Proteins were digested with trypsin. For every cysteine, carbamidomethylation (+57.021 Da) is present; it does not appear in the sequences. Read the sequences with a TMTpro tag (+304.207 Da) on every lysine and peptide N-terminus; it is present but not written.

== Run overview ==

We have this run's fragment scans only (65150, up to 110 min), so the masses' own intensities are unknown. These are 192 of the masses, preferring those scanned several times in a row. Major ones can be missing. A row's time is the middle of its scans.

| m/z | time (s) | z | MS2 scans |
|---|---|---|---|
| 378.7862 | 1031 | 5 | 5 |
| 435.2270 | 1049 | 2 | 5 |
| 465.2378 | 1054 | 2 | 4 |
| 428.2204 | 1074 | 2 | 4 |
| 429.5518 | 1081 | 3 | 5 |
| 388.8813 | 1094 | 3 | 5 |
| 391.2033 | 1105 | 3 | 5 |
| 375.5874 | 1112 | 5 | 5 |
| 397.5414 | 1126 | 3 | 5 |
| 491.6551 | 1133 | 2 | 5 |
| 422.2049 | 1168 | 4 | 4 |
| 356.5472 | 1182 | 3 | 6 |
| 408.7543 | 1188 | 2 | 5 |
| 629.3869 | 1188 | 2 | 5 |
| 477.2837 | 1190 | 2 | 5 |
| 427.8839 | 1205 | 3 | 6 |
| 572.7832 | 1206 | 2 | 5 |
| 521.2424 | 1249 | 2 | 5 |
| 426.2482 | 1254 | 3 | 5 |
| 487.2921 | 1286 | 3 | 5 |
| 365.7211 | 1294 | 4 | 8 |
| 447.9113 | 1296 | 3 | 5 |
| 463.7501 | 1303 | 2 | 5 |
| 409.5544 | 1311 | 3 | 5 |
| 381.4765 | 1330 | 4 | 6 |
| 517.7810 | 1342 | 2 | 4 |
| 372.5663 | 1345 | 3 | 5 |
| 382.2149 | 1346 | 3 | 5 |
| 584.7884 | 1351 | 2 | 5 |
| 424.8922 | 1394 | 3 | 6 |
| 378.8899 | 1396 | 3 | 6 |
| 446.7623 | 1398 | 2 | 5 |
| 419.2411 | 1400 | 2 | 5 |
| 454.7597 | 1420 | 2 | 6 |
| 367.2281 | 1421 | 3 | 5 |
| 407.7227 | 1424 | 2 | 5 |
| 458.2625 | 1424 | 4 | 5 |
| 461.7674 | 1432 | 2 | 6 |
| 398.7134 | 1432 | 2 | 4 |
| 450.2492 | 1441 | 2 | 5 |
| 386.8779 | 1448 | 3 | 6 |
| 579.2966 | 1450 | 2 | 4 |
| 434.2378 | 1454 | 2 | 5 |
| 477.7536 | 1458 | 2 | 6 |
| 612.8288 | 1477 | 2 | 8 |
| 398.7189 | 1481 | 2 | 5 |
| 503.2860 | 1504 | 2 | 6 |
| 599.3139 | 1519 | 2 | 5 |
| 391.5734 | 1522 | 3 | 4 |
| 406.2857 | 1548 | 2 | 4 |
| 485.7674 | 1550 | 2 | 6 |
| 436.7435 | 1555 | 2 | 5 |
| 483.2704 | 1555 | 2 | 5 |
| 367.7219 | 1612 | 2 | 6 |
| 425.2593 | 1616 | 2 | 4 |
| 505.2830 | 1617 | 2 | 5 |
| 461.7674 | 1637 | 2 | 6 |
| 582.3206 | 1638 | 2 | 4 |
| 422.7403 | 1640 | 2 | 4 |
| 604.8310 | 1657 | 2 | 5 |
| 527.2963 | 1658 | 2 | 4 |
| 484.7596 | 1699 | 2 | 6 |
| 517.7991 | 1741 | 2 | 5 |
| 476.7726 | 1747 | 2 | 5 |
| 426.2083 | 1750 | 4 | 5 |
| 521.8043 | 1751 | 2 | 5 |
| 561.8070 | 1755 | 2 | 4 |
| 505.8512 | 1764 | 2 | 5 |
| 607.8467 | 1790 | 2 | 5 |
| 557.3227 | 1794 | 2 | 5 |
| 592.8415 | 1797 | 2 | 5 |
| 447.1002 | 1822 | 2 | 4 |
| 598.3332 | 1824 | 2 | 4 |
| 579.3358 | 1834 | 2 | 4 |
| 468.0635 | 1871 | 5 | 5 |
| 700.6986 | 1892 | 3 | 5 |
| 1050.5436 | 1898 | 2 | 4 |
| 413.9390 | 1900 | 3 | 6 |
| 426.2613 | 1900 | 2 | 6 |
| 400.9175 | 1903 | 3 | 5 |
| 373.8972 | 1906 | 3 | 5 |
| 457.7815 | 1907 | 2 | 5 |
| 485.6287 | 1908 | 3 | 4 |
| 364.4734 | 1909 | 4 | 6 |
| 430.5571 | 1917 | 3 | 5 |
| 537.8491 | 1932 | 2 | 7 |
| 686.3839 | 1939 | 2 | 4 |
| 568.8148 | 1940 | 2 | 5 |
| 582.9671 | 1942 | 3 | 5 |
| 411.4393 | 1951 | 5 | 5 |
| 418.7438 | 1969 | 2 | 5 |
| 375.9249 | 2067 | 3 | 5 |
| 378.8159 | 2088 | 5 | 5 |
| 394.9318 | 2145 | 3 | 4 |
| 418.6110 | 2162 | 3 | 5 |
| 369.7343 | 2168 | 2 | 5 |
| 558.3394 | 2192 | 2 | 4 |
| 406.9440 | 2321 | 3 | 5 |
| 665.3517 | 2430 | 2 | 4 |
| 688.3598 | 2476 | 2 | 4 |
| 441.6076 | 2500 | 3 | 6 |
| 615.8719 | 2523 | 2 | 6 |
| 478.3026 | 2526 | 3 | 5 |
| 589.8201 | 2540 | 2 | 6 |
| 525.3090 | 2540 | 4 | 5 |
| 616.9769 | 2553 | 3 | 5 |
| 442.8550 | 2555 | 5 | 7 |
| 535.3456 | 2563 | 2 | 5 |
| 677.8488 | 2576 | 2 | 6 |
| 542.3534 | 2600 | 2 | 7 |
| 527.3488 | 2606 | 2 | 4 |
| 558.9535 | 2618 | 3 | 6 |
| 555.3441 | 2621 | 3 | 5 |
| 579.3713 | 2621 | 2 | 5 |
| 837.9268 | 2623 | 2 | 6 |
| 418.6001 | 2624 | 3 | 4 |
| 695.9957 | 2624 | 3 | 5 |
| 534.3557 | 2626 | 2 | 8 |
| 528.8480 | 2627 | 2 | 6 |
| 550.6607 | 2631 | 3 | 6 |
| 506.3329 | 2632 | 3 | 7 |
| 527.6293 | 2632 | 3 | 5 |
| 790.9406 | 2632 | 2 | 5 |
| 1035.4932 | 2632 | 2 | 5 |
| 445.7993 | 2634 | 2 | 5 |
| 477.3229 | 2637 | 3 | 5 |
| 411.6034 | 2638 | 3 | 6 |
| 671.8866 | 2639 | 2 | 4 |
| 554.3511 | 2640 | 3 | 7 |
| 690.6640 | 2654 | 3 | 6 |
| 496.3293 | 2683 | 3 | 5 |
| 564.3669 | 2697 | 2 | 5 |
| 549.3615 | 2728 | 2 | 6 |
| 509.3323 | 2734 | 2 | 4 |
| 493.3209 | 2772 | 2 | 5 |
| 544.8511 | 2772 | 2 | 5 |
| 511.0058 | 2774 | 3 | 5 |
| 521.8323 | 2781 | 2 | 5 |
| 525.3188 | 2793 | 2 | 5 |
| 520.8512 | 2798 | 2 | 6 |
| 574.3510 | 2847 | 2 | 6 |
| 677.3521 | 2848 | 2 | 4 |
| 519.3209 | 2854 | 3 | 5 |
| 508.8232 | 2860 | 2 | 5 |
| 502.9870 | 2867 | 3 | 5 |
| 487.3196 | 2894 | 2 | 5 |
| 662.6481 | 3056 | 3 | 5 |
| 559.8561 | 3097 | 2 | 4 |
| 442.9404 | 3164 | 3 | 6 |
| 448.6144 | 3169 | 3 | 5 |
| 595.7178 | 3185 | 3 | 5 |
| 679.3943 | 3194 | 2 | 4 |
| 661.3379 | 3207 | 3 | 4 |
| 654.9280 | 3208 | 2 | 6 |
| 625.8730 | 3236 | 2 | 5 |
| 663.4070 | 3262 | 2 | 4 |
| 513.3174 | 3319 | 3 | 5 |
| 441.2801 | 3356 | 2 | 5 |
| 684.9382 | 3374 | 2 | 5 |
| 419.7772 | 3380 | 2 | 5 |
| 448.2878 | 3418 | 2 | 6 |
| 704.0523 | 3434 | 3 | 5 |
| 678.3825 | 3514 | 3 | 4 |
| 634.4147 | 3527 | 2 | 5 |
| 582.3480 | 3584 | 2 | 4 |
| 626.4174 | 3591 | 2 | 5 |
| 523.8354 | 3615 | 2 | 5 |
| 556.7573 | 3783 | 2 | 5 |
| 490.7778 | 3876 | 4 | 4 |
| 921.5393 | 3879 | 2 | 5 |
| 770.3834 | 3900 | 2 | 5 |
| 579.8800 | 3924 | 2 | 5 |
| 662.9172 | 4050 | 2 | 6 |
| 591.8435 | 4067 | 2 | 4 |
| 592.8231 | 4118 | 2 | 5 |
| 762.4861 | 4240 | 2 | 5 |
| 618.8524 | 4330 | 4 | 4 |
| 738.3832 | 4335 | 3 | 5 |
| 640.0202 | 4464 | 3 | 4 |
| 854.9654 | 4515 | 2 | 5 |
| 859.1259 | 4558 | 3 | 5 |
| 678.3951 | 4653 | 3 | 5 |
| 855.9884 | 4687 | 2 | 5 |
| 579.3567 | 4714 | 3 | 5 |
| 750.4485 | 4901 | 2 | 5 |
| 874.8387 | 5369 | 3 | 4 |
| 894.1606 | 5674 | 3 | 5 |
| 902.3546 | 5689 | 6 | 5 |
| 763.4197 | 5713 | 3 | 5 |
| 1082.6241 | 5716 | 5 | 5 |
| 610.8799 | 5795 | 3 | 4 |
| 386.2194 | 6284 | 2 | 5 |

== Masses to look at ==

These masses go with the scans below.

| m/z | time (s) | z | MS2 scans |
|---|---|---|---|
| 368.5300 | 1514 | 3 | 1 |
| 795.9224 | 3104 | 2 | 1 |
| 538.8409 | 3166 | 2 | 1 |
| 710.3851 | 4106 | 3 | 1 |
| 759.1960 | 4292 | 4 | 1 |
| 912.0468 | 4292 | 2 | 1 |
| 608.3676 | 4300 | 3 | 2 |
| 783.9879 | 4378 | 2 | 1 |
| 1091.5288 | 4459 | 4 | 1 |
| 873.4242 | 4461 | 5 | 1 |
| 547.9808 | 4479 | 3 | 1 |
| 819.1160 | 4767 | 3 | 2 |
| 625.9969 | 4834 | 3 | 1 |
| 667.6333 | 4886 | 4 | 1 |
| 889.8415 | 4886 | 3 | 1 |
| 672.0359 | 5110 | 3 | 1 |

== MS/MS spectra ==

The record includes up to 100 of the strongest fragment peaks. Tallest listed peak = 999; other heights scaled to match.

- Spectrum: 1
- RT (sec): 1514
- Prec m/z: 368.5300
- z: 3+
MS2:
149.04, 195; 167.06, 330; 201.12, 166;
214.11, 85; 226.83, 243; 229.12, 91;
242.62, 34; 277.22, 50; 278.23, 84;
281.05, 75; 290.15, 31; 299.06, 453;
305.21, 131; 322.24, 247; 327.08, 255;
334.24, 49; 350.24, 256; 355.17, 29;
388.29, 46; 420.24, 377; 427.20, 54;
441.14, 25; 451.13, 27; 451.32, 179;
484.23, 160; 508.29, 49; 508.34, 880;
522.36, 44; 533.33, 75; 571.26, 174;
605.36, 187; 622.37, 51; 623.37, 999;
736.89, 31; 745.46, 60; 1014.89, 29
Marked peaks: {"420.24": "b1", "571.26": "y5", "484.23": "y4", "305.21": "intact tag", "214.11": "y3^2+", "533.33": "b2", "427.20": "y3", "242.62": "y4^2+", "290.15": "y2"}
Best candidate: DLSGHDR [99%]

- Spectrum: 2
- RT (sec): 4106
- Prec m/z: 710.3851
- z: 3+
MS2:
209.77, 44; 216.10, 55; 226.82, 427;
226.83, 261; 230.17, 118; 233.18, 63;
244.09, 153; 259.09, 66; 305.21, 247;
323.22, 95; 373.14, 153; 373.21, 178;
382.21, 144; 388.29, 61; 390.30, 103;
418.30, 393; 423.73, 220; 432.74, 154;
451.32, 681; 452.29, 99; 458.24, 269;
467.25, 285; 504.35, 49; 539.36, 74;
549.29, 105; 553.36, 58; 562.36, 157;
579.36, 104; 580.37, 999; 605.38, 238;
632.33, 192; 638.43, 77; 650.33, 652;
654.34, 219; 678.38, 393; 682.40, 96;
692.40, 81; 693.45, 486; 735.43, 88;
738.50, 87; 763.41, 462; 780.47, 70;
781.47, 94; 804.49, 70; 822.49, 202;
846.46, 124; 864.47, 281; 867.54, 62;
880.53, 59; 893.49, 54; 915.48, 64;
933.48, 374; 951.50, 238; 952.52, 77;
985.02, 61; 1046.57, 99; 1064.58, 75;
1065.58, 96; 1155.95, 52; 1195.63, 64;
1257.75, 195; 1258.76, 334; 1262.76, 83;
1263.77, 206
Marked peaks: {"580.37": "y2", "451.32": "y1", "650.33": "b3", "693.45": "y3", "763.41": "b4", "933.48": "b6-H2O", "864.47": "b5", "305.21": "intact tag", "951.50": "b6", "822.49": "y4", "632.33": "b3-H2O", "562.36": "y2-H2O", "244.09": "int. NE", "373.14": "int. NEE", "846.46": "b5-H2O", "549.29": "b2", "1046.57": "b7-H2O", "1065.58": "y6", "735.43": "a4", "1064.58": "b7", "804.49": "y4-H2O", "259.09": "int. EE", "216.10": "int. NE-CO"}
Best candidate: DETITSLNEEIEK [99%]

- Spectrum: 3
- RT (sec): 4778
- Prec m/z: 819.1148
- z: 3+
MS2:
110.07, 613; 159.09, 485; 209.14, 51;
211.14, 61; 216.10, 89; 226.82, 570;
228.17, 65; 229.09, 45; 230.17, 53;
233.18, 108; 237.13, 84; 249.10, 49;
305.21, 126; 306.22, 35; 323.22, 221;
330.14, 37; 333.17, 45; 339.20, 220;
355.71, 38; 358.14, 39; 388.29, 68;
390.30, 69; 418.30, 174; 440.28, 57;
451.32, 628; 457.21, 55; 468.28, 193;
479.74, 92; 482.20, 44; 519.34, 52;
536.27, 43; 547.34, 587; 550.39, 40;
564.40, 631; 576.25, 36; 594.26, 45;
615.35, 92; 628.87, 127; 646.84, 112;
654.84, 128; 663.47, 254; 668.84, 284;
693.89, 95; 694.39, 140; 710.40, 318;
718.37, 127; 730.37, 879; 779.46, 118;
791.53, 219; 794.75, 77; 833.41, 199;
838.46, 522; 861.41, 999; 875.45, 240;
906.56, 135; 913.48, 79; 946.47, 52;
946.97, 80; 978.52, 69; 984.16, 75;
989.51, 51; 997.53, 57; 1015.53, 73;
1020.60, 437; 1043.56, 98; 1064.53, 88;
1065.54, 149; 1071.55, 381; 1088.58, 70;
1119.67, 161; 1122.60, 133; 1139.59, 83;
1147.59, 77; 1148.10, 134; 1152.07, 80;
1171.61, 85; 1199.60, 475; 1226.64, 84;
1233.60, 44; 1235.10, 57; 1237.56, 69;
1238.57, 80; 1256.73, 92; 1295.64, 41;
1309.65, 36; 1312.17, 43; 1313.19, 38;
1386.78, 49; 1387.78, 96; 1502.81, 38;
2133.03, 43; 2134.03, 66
Marked peaks: {"861.41": "b4", "730.37": "b3", "564.40": "y2", "451.32": "y1", "110.07": "Imm-H", "1199.60": "b7", "1020.60": "y6", "1071.55": "b6", "668.84": "b8^2+", "663.47": "y3", "339.20": "int. PLQ", "791.53": "y4", "468.28": "b1", "1119.67": "y7", "906.56": "y5", "628.87": "y8^2+", "718.37": "b9^2+", "305.21": "intact tag", "1043.56": "a6", "1256.73": "y8", "615.35": "b2", "1171.61": "a7", "237.13": "int. HV", "946.97": "b13^2+ 13C", "211.14": "int. PL", "440.28": "a1", "457.21": "int. VNDQ", "946.47": "b13^2+", "209.14": "int. HV-CO", "358.14": "int. NDQ"}
Best candidate: YFDMPLQHVNDQVLK [99%]

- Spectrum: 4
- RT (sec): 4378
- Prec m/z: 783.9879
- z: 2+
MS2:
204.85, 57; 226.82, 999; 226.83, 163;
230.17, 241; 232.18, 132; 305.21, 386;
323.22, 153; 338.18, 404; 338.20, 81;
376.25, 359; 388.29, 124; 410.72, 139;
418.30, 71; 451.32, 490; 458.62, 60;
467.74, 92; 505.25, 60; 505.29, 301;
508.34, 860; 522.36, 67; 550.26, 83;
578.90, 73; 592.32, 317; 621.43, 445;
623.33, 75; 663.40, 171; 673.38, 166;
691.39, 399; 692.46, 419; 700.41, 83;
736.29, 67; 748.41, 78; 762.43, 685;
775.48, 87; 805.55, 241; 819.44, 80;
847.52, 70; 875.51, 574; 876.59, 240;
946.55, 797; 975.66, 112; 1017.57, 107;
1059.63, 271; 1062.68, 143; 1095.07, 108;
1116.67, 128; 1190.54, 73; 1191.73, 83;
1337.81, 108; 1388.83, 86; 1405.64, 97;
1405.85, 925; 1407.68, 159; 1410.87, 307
Marked peaks: {"508.34": "y2", "946.55": "b7", "762.43": "b5", "875.51": "b6", "451.32": "y1", "621.43": "y3", "692.46": "y4", "691.39": "b4", "305.21": "intact tag", "376.25": "b1", "592.32": "b3", "505.29": "b2", "1059.63": "b8", "805.55": "y5", "876.59": "y6", "663.40": "a4", "673.38": "b4-H2O", "1062.68": "y8", "1116.67": "b9", "975.66": "y7", "775.48": "precursor-NH3^2+", "1191.73": "y9", "847.52": "a6"}
Best candidate: AESVALALGK [99%]

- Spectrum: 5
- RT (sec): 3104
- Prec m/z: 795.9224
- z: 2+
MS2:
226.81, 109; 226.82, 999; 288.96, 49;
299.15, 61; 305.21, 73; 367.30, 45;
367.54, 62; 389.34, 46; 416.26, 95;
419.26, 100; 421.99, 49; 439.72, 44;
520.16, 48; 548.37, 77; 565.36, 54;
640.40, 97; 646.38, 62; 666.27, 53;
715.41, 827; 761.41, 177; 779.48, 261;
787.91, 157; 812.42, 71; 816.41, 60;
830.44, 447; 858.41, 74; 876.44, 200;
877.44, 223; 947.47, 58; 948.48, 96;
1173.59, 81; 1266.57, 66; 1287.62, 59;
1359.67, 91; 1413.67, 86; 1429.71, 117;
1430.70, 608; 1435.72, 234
Marked peaks: {"715.41": "y6", "830.44": "y7", "877.44": "b5 13C", "876.44": "b5", "761.41": "b4", "419.26": "b1", "416.26": "y3", "305.21": "intact tag", "812.42": "y7-H2O", "646.38": "b3", "947.47": "b6"}
Best candidate: NNLDN(deam)AVEQLR [99%]

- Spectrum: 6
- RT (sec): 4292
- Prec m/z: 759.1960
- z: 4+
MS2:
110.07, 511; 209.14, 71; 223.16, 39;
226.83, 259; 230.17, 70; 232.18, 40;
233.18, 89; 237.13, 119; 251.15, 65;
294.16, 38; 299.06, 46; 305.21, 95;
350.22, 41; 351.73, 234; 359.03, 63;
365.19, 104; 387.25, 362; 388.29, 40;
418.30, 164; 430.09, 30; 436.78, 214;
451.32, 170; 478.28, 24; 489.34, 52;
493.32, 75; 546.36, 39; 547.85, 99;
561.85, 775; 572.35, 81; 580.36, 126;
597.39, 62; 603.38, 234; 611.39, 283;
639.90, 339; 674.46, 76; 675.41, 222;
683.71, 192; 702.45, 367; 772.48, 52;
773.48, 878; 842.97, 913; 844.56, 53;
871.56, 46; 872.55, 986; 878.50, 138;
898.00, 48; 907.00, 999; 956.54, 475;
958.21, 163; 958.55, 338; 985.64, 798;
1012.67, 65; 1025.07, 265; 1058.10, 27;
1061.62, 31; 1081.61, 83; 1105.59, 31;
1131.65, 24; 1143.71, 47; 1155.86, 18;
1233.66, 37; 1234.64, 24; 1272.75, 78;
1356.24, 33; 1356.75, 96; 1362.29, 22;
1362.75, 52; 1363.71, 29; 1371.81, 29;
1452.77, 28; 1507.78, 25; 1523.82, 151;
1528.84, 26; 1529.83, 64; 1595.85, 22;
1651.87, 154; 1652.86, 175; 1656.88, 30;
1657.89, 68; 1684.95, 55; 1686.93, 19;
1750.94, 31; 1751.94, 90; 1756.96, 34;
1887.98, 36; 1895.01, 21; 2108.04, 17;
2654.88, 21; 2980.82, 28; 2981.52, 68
Marked peaks: {"907.00": "y11^2+", "872.55": "b7", "842.97": "y9^2+", "773.48": "b6", "985.64": "b8", "561.85": "b9^2+", "110.07": "Imm-H", "956.54": "y12^2+", "702.45": "b5", "639.90": "b11^2+", "611.39": "b10^2+", "1025.07": "y13^2+", "603.38": "b4", "675.41": "b12^2+", "683.71": "y13^3+", "451.32": "y1", "418.30": "b1", "878.50": "y10^2+", "580.36": "y2", "237.13": "int. HV", "365.19": "int. HVGA", "305.21": "intact tag", "1081.61": "y14^2+", "572.35": "y4^2+", "1272.75": "y5", "209.14": "int. HV-CO", "1012.67": "y3", "251.15": "int. IH", "1684.95": "y9", "844.56": "a7", "489.34": "b2", "898.00": "y11-H2O^2+", "1143.71": "y4", "350.22": "int. VIH", "546.36": "b3", "223.16": "int. IH-CO", "294.16": "int. HVG", "1371.81": "y6"}
Best candidate: LAGGVAVIHVGAPSEVEMKEK [99%]

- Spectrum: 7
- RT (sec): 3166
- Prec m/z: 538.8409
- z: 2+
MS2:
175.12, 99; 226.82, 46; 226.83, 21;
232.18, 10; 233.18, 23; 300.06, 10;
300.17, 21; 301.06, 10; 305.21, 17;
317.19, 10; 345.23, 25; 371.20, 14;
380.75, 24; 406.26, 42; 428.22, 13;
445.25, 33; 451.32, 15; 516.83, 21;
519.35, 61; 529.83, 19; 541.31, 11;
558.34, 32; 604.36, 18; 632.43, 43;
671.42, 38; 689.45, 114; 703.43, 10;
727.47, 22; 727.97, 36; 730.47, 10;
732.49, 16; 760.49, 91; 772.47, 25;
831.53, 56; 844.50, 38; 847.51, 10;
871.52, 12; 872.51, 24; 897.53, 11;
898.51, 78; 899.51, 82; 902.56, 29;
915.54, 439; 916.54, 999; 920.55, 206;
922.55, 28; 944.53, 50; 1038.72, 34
Marked peaks: {"689.45": "b4", "175.12": "y1", "760.49": "b5", "519.35": "b2", "831.53": "b6", "632.43": "b3", "406.26": "b1", "671.42": "y7", "445.25": "y5", "558.34": "y6", "902.56": "b7", "300.17": "y3-NH3", "529.83": "precursor-H2O^2+", "305.21": "intact tag", "732.49": "a5", "371.20": "y4-NH3", "428.22": "y5-NH3", "541.31": "y6-NH3", "317.19": "y3"}
Best candidate: TLLGAAAR [99%]

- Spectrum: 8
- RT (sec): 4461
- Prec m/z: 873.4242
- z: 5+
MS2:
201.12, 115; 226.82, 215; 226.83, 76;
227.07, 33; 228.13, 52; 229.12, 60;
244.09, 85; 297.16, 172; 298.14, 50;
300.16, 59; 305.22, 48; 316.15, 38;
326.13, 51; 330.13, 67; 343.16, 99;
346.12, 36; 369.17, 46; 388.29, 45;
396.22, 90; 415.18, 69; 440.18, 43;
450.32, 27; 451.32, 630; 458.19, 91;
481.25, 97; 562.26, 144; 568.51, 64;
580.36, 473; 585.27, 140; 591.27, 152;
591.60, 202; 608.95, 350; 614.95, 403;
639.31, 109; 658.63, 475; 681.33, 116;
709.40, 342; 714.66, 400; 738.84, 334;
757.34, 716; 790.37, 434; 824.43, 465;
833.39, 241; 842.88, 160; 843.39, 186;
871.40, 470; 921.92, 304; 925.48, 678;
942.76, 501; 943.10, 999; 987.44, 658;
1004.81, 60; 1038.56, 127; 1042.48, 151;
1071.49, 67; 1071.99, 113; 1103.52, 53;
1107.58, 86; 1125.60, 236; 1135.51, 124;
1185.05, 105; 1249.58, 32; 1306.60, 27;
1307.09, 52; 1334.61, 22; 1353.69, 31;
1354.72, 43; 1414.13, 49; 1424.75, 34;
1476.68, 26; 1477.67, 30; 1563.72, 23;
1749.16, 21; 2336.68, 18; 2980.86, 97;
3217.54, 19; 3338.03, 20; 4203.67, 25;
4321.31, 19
Marked peaks: {"943.10": "b24^3+ 13C", "757.34": "b19^3+", "925.48": "y5", "987.44": "b16^2+", "451.32": "y1", "942.76": "b24^3+", "658.63": "b16^3+", "580.36": "y2", "871.40": "b22^3+", "824.43": "y4", "790.37": "b20^3+", "614.95": "b15^3+", "714.66": "b18^3+", "709.40": "y3", "738.84": "b11^2+", "921.92": "b15^2+", "1125.60": "y7", "591.60": "b14^3+ 13C", "843.39": "b13^2+ 13C", "297.16": "int. AQP", "842.88": "b13^2+", "591.27": "b14^3+", "1042.48": "b27^3+", "562.26": "b13^3+", "1038.56": "y6", "1135.51": "b19^2+", "681.33": "b10^2+", "201.12": "int. IS", "1071.99": "b18^2+ 13C", "639.31": "int. PAQVQD", "1185.05": "b20^2+", "343.16": "int. VQD", "481.25": "b6^2+", "458.19": "int. QDVD", "396.22": "int. PAQV", "1107.58": "y7-H2O", "244.09": "int. QD", "415.18": "int. DLAD", "1071.49": "b18^2+", "330.13": "int. DVD", "229.12": "int. DL", "300.16": "int. DLA", "1307.09": "b22^2+ 13C", "228.13": "int. QV", "298.14": "int. DIS-H2O", "305.22": "intact tag", "316.15": "int. DIS", "346.12": "int. TDE", "1424.75": "y10", "1353.69": "y9", "1477.67": "b11 13C", "1306.60": "b22^2+", "1476.68": "b11"}
Best candidate: GRDEAQPMGDDAHSAMPAQVQDVDLADISLTDEEK [99%]

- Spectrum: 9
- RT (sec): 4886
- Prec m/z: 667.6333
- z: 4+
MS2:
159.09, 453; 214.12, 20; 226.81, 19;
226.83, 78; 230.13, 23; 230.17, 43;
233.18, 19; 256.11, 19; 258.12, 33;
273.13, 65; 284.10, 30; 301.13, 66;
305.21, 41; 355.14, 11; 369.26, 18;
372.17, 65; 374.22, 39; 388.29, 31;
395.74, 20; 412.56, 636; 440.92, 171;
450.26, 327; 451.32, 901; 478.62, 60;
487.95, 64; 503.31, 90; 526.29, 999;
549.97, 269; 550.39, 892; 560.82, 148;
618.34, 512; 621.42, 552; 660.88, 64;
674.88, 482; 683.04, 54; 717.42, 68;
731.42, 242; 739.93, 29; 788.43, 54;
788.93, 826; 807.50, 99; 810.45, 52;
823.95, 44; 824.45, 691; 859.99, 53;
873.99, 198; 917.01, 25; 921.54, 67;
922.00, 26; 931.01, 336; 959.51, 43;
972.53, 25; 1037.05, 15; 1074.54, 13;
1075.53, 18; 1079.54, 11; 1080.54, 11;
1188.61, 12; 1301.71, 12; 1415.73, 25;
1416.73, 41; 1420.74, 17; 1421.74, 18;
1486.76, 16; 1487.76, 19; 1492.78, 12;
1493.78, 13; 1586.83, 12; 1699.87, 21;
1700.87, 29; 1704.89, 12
Marked peaks: {"526.29": "b8^3+", "451.32": "y1", "550.39": "y2", "788.93": "b8^2+", "824.45": "b9^2+", "412.56": "b5^3+", "621.42": "y3", "618.34": "b5^2+", "674.88": "b6^2+", "159.09": "Imm-W", "931.01": "b11^2+", "450.26": "b6^3+", "549.97": "b9^3+", "731.42": "b7^2+", "873.99": "b10^2+", "560.82": "b4^2+", "807.50": "y4", "503.31": "b3^2+", "921.54": "y5", "301.13": "int. NW", "372.17": "int. NWA", "273.13": "int. NW-CO", "487.95": "b7^3+", "683.04": "b12^3+", "305.21": "intact tag", "374.22": "b4^3+", "258.12": "int. WA", "922.00": "b11-H2O^2+", "230.13": "int. WA-CO", "214.12": "int. VN", "395.74": "y4-NH3^2+", "369.26": "b1^2+"}
Best candidate: KMHDDLIDAVNWAVK [99%]

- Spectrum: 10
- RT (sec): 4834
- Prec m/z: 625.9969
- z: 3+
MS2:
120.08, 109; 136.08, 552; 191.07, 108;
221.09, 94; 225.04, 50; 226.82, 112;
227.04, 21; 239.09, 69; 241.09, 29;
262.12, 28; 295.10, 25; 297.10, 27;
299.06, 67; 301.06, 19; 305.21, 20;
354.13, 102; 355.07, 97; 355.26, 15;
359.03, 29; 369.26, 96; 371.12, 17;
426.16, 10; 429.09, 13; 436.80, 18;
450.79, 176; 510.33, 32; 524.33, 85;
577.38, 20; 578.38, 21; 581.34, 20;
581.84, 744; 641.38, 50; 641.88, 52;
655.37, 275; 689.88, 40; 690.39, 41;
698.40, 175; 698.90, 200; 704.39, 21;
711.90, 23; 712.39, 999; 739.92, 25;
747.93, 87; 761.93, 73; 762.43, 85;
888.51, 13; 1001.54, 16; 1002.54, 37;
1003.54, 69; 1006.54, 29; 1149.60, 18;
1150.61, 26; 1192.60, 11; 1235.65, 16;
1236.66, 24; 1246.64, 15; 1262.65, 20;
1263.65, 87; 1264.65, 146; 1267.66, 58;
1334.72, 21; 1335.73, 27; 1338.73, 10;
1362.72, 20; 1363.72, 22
Marked peaks: {"712.39": "b6^2+", "581.84": "b4^2+", "136.08": "Imm-Y", "655.37": "b5^2+", "450.79": "b2^2+", "120.08": "Imm-F", "191.07": "y2", "354.13": "y3", "369.26": "b1^2+", "221.09": "int. YG", "524.33": "b3^2+", "762.43": "b7^2+ 13C", "761.93": "b7^2+", "262.12": "int. FN", "305.21": "intact tag", "426.16": "int. YFD"}
Best candidate: KYFDFNVYGD [99%]

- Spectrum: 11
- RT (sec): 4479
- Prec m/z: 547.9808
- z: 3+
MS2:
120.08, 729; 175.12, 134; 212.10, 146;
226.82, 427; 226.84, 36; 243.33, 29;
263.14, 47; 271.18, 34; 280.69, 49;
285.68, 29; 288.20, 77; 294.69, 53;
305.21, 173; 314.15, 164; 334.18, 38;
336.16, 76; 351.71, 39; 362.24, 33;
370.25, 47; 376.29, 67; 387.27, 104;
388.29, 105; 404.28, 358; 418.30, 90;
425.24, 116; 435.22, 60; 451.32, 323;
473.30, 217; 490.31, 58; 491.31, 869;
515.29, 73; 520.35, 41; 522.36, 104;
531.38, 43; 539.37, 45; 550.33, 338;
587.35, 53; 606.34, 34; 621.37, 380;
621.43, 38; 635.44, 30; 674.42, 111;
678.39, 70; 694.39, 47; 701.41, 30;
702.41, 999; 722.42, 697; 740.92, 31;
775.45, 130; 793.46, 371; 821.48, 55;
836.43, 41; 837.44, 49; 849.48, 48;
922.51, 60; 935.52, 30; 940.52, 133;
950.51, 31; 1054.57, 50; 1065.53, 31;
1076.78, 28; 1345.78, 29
Marked peaks: {"702.41": "b4", "491.31": "b2", "120.08": "Imm-F", "722.42": "y6", "621.37": "y5", "793.46": "y7", "404.28": "b1", "550.33": "y4", "473.30": "b2-H2O", "305.21": "intact tag", "212.10": "int. PN", "175.12": "y1", "940.52": "y8", "775.45": "y7-H2O", "674.42": "a4", "387.27": "y3", "288.20": "y2", "336.16": "int. TAY", "376.29": "a1", "435.22": "int. TAYV", "922.51": "y8-H2O", "821.48": "a5", "1054.57": "y9", "849.48": "b5", "263.14": "int. YV", "370.25": "y3-NH3", "334.18": "int. AYV", "271.18": "y2-NH3"}
Best candidate: VSPNFATAYVIR [99%]

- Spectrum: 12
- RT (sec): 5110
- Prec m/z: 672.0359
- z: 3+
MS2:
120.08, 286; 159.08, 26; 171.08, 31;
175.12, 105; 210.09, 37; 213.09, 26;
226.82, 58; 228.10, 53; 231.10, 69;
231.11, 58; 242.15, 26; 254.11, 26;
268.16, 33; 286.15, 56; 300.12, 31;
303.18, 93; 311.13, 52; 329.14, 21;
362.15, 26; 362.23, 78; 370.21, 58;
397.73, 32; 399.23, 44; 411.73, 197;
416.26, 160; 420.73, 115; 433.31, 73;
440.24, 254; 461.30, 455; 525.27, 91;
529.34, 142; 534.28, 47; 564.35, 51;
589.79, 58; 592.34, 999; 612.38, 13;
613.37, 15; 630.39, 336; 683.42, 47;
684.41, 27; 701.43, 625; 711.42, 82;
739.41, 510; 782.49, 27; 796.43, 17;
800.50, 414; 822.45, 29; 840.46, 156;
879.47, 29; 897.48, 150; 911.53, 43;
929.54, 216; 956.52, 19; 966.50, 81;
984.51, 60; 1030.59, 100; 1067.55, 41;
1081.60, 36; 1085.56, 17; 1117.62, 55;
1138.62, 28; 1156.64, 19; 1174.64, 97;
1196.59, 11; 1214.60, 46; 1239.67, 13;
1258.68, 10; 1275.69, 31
Marked peaks: {"592.34": "b3", "701.43": "y6", "739.41": "b4", "461.30": "b2", "800.50": "y7", "630.39": "y5", "120.08": "Imm-F", "929.54": "y8", "416.26": "y3", "840.46": "b5", "897.48": "b6", "529.34": "y4", "175.12": "y1", "1030.59": "y9", "1174.64": "y11", "303.18": "y2", "711.42": "a4", "966.50": "b7-H2O", "362.23": "b1", "433.31": "a2", "231.10": "int. TE", "984.51": "b7", "286.15": "y2-NH3", "1117.62": "y10", "564.35": "a3", "683.42": "y6-H2O", "1214.60": "b9", "399.23": "y3-NH3", "911.53": "y8-H2O", "1067.55": "b8-H2O", "1275.69": "y12", "879.47": "b6-H2O", "822.45": "b5-H2O", "684.41": "y6-NH3", "782.49": "y7-H2O", "159.08": "int. TG", "242.15": "int. LQ", "213.09": "int. TE-H2O", "1156.64": "y11-H2O", "956.52": "a7", "1085.56": "b8", "613.37": "y5-NH3", "612.38": "y5-H2O", "1196.59": "b9-H2O"}
Best candidate: GVMFTGSTEVATLLQR [99%]

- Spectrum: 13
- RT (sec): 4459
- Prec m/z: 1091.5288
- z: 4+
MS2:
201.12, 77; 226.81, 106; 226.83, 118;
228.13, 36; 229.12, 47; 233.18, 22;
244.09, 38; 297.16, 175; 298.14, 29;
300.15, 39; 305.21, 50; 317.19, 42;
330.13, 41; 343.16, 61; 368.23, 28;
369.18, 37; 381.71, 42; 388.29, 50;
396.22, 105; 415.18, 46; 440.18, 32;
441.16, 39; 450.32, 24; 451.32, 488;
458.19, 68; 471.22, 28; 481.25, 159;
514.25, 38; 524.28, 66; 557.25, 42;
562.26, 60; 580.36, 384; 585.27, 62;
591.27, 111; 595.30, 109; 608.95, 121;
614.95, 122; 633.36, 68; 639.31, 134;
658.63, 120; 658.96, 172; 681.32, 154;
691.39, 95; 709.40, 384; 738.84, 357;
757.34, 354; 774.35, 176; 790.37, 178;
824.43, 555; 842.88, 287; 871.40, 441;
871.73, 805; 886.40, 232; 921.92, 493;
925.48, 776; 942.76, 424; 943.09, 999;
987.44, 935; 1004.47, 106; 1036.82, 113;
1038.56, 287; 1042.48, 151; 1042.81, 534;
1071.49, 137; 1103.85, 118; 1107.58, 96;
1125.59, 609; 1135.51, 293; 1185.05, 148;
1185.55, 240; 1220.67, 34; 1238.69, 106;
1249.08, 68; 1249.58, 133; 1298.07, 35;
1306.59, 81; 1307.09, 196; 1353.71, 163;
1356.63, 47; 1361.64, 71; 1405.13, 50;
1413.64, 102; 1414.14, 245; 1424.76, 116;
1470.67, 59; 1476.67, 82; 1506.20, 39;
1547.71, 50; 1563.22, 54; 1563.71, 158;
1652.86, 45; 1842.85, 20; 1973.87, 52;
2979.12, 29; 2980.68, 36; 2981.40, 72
Same neutral mass as scan 8, in a different charge state and at about the same time. The peaks in common include that scan's y1, y2, y3, y4, y5, y6, y7 and y9.
Marked peaks: {"943.09": "b24^3+ 13C", "987.44": "b16^2+", "871.73": "b22^3+ 13C", "925.48": "y5", "1125.59": "y7", "824.43": "y4", "1042.81": "b27^3+ 13C", "921.92": "b15^2+", "451.32": "y1", "871.40": "b22^3+", "942.76": "b24^3+", "709.40": "y3", "580.36": "y2", "738.84": "b11^2+", "757.34": "b19^3+", "1135.51": "b19^2+", "1038.56": "y6", "842.88": "b13^2+", "1414.14": "b24^2+ 13C", "1185.55": "b20^2+ 13C", "886.40": "b14^2+", "1307.09": "b22^2+ 13C", "790.37": "b20^3+", "774.35": "b12^2+", "297.16": "int. AQP", "658.96": "b16^3+ 13C", "1353.71": "y9", "481.25": "b6^2+", "681.32": "b10^2+", "1042.48": "b27^3+", "1185.05": "b20^2+", "1071.49": "b18^2+", "639.31": "int. PAQVQD", "1249.58": "b21^2+ 13C", "614.95": "b15^3+", "658.63": "b16^3+", "591.27": "b14^3+", "595.30": "b8^2+", "1238.69": "y8", "396.22": "int. PAQV", "1413.64": "b24^2+", "1107.58": "y7-H2O", "691.39": "y3-H2O", "1476.67": "b11", "1306.59": "b22^2+", "201.12": "int. IS", "1361.64": "b10", "1249.08": "b21^2+", "633.36": "b3", "458.19": "int. QDVD", "524.28": "int. PAQVQ", "343.16": "int. VQD", "562.26": "b13^3+", "1563.22": "b27^2+", "1973.87": "b16", "305.21": "intact tag", "1405.13": "b24-NH3^2+", "1547.71": "b12", "229.12": "int. DL", "415.18": "int. DLAD", "1652.86": "y12", "381.71": "b4^2+", "317.19": "b3^2+", "330.13": "int. DVD", "300.15": "int. DLA", "244.09": "int. QD", "228.13": "int. QV", "1298.07": "b22-NH3^2+", "1220.67": "y8-H2O", "471.22": "int. QVQD", "1842.85": "b15"}
Best candidate: GRDEAQPMGDDAHSAMPAQVQDVDLADISLTDEEK [99%]

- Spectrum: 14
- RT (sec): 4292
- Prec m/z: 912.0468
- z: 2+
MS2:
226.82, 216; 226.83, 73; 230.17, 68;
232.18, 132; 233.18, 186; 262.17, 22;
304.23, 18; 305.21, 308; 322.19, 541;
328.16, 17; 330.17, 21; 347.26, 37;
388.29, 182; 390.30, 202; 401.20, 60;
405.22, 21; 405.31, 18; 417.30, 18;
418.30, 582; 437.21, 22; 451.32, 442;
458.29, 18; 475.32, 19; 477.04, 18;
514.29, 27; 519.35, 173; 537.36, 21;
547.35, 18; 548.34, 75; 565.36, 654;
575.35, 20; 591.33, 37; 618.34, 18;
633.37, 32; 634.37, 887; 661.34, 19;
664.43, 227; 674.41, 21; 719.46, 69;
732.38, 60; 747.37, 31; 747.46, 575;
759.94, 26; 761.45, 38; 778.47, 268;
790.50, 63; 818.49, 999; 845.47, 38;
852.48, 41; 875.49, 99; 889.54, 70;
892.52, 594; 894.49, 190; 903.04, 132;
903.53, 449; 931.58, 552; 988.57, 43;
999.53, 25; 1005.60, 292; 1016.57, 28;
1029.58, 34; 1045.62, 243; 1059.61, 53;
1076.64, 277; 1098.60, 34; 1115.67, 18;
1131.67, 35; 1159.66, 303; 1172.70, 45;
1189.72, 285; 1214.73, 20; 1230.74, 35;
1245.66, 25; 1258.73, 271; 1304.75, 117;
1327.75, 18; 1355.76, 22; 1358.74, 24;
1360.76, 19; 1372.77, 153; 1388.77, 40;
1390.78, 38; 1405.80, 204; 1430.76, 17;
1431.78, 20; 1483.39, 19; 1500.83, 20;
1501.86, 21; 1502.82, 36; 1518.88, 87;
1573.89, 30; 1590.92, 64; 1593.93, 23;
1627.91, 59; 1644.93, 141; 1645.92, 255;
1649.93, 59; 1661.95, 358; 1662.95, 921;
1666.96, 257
Marked peaks: {"818.49": "b5", "634.37": "b3", "565.36": "y2", "892.52": "y5", "418.30": "b1", "747.46": "b4", "931.58": "b6", "903.53": "precursor-NH3^2+", "451.32": "y1", "305.21": "intact tag", "1159.66": "b8", "1005.60": "y6", "1189.72": "y8", "1076.64": "y7", "1258.73": "b9", "778.47": "y4", "1045.62": "b7", "664.43": "y3", "1405.80": "y10", "390.30": "a1", "519.35": "b2", "1372.77": "b10", "903.04": "precursor-H2O^2+", "1304.75": "y9", "875.49": "y5-NH3", "548.34": "y2-NH3", "719.46": "a4", "790.50": "a5", "401.20": "int. TDLA", "1059.61": "y7-NH3", "1172.70": "y8-NH3", "988.57": "y6-NH3", "1388.77": "y10-NH3", "761.45": "y4-NH3", "1230.74": "a9", "1131.67": "a8", "1355.76": "b10-NH3", "330.17": "int. TDL", "547.35": "y2-H2O", "328.16": "int. NNV"}
Best candidate: LTDLAINNVNK [50%] / LTDLALNNVNK [50%]
I/L variants: identical fragment masses.

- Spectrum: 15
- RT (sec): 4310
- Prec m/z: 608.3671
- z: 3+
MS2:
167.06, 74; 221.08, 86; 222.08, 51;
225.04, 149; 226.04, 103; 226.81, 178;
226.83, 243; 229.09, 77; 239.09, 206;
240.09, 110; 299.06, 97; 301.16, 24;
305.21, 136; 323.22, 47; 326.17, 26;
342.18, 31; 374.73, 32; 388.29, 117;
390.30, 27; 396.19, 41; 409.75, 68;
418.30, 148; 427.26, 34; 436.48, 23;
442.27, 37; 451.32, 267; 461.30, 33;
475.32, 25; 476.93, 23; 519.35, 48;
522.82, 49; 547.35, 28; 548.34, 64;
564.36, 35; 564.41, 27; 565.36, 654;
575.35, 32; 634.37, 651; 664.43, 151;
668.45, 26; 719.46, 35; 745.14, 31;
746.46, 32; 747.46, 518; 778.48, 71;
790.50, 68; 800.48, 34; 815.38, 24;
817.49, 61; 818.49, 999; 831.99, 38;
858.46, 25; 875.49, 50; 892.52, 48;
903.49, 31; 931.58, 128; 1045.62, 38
Marked peaks: {"818.49": "b5", "565.36": "y2", "634.37": "b3", "747.46": "b4", "451.32": "y1", "664.43": "y3", "418.30": "b1", "305.21": "intact tag", "931.58": "b6", "229.09": "int. NN", "778.48": "y4", "790.50": "a5", "548.34": "y2-NH3", "875.49": "y5-NH3", "892.52": "y5", "519.35": "b2", "1045.62": "b7", "719.46": "a4", "800.48": "b5-H2O", "342.18": "int. INN", "547.35": "y2-H2O", "390.30": "a1"}
Best candidate: LTDLAINNVNK [50%] / LTDLALNNVNK [50%]
I/L variants: identical fragment masses.

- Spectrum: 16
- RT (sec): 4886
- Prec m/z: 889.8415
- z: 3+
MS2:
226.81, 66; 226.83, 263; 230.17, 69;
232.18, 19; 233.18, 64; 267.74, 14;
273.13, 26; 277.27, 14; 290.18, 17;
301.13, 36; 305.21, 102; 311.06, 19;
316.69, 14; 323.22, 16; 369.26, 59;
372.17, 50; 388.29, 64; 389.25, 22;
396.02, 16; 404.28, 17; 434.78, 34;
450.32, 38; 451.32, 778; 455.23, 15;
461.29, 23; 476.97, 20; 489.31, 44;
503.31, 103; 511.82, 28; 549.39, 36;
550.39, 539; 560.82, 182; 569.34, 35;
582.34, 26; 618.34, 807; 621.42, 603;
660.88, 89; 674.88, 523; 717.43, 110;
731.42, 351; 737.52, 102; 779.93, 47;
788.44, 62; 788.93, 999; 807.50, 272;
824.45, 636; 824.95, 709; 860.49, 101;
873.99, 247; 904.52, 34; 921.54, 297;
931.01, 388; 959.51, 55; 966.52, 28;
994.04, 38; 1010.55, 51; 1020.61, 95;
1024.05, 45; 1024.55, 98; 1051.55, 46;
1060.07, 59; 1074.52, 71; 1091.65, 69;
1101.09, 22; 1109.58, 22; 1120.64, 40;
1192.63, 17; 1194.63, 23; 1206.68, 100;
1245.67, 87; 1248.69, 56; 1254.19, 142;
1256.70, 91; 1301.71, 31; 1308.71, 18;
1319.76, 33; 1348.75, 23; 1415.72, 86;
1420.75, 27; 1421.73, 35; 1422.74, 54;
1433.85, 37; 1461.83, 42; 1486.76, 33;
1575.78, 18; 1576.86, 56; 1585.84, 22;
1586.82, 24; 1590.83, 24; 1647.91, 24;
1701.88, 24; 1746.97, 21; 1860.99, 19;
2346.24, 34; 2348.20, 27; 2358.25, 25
The same neutral mass as scan 9, at another charge and at about the same time. Recurring here: scan 9's b9^2+, b10^2+, b11^2+, y1, y2, y3, y4 and y5.
Marked peaks: {"788.93": "b8^2+", "618.34": "b5^2+", "451.32": "y1", "824.95": "b9^2+ 13C", "824.45": "b9^2+", "621.42": "y3", "550.39": "y2", "674.88": "b6^2+", "931.01": "b11^2+", "731.42": "b7^2+", "921.54": "y5", "807.50": "y4", "873.99": "b10^2+", "560.82": "b4^2+", "503.31": "b3^2+", "737.52": "b1", "305.21": "intact tag", "1206.68": "y8", "1024.55": "b12^2+ 13C", "1020.61": "y6", "1091.65": "y7", "369.26": "b1^2+", "1576.86": "b8", "372.17": "int. NWA", "779.93": "b8-H2O^2+", "1024.05": "b12^2+", "1461.83": "b7", "1120.64": "b4", "1433.85": "a7", "301.13": "int. NW", "904.52": "y5-NH3", "434.78": "b2^2+", "1319.76": "y9", "273.13": "int. NW-CO", "1647.91": "b9", "1348.75": "b6", "1746.97": "b10", "1860.99": "b11"}
Best candidate: KMHDDLIDAVNWAVK [99%]

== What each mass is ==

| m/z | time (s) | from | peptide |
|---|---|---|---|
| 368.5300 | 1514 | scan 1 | DLSGHDR |
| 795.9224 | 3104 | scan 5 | NNLDN(deam)AVEQLR |
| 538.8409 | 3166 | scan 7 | TLLGAAAR |
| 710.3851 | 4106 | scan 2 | DETITSLNEEIEK |
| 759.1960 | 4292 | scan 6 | LAGGVAVIHVGAPSEVEMKEK |
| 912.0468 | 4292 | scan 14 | LTDLAINNVNK (I or L uncertain) |
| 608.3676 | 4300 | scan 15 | LTDLAINNVNK (I or L uncertain) |
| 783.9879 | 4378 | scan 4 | AESVALALGK |
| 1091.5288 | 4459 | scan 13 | GRDEAQPMGDDAHSAMPAQVQDVDLADISLTDEEK |
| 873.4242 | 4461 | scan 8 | GRDEAQPMGDDAHSAMPAQVQDVDLADISLTDEEK |
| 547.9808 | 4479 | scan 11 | VSPNFATAYVIR |
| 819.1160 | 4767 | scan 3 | YFDMPLQHVNDQVLK |
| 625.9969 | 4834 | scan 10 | KYFDFNVYGD |
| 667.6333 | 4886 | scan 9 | KMHDDLIDAVNWAVK |
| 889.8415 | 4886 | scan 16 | KMHDDLIDAVNWAVK |
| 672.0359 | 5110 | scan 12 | GVMFTGSTEVATLLQR |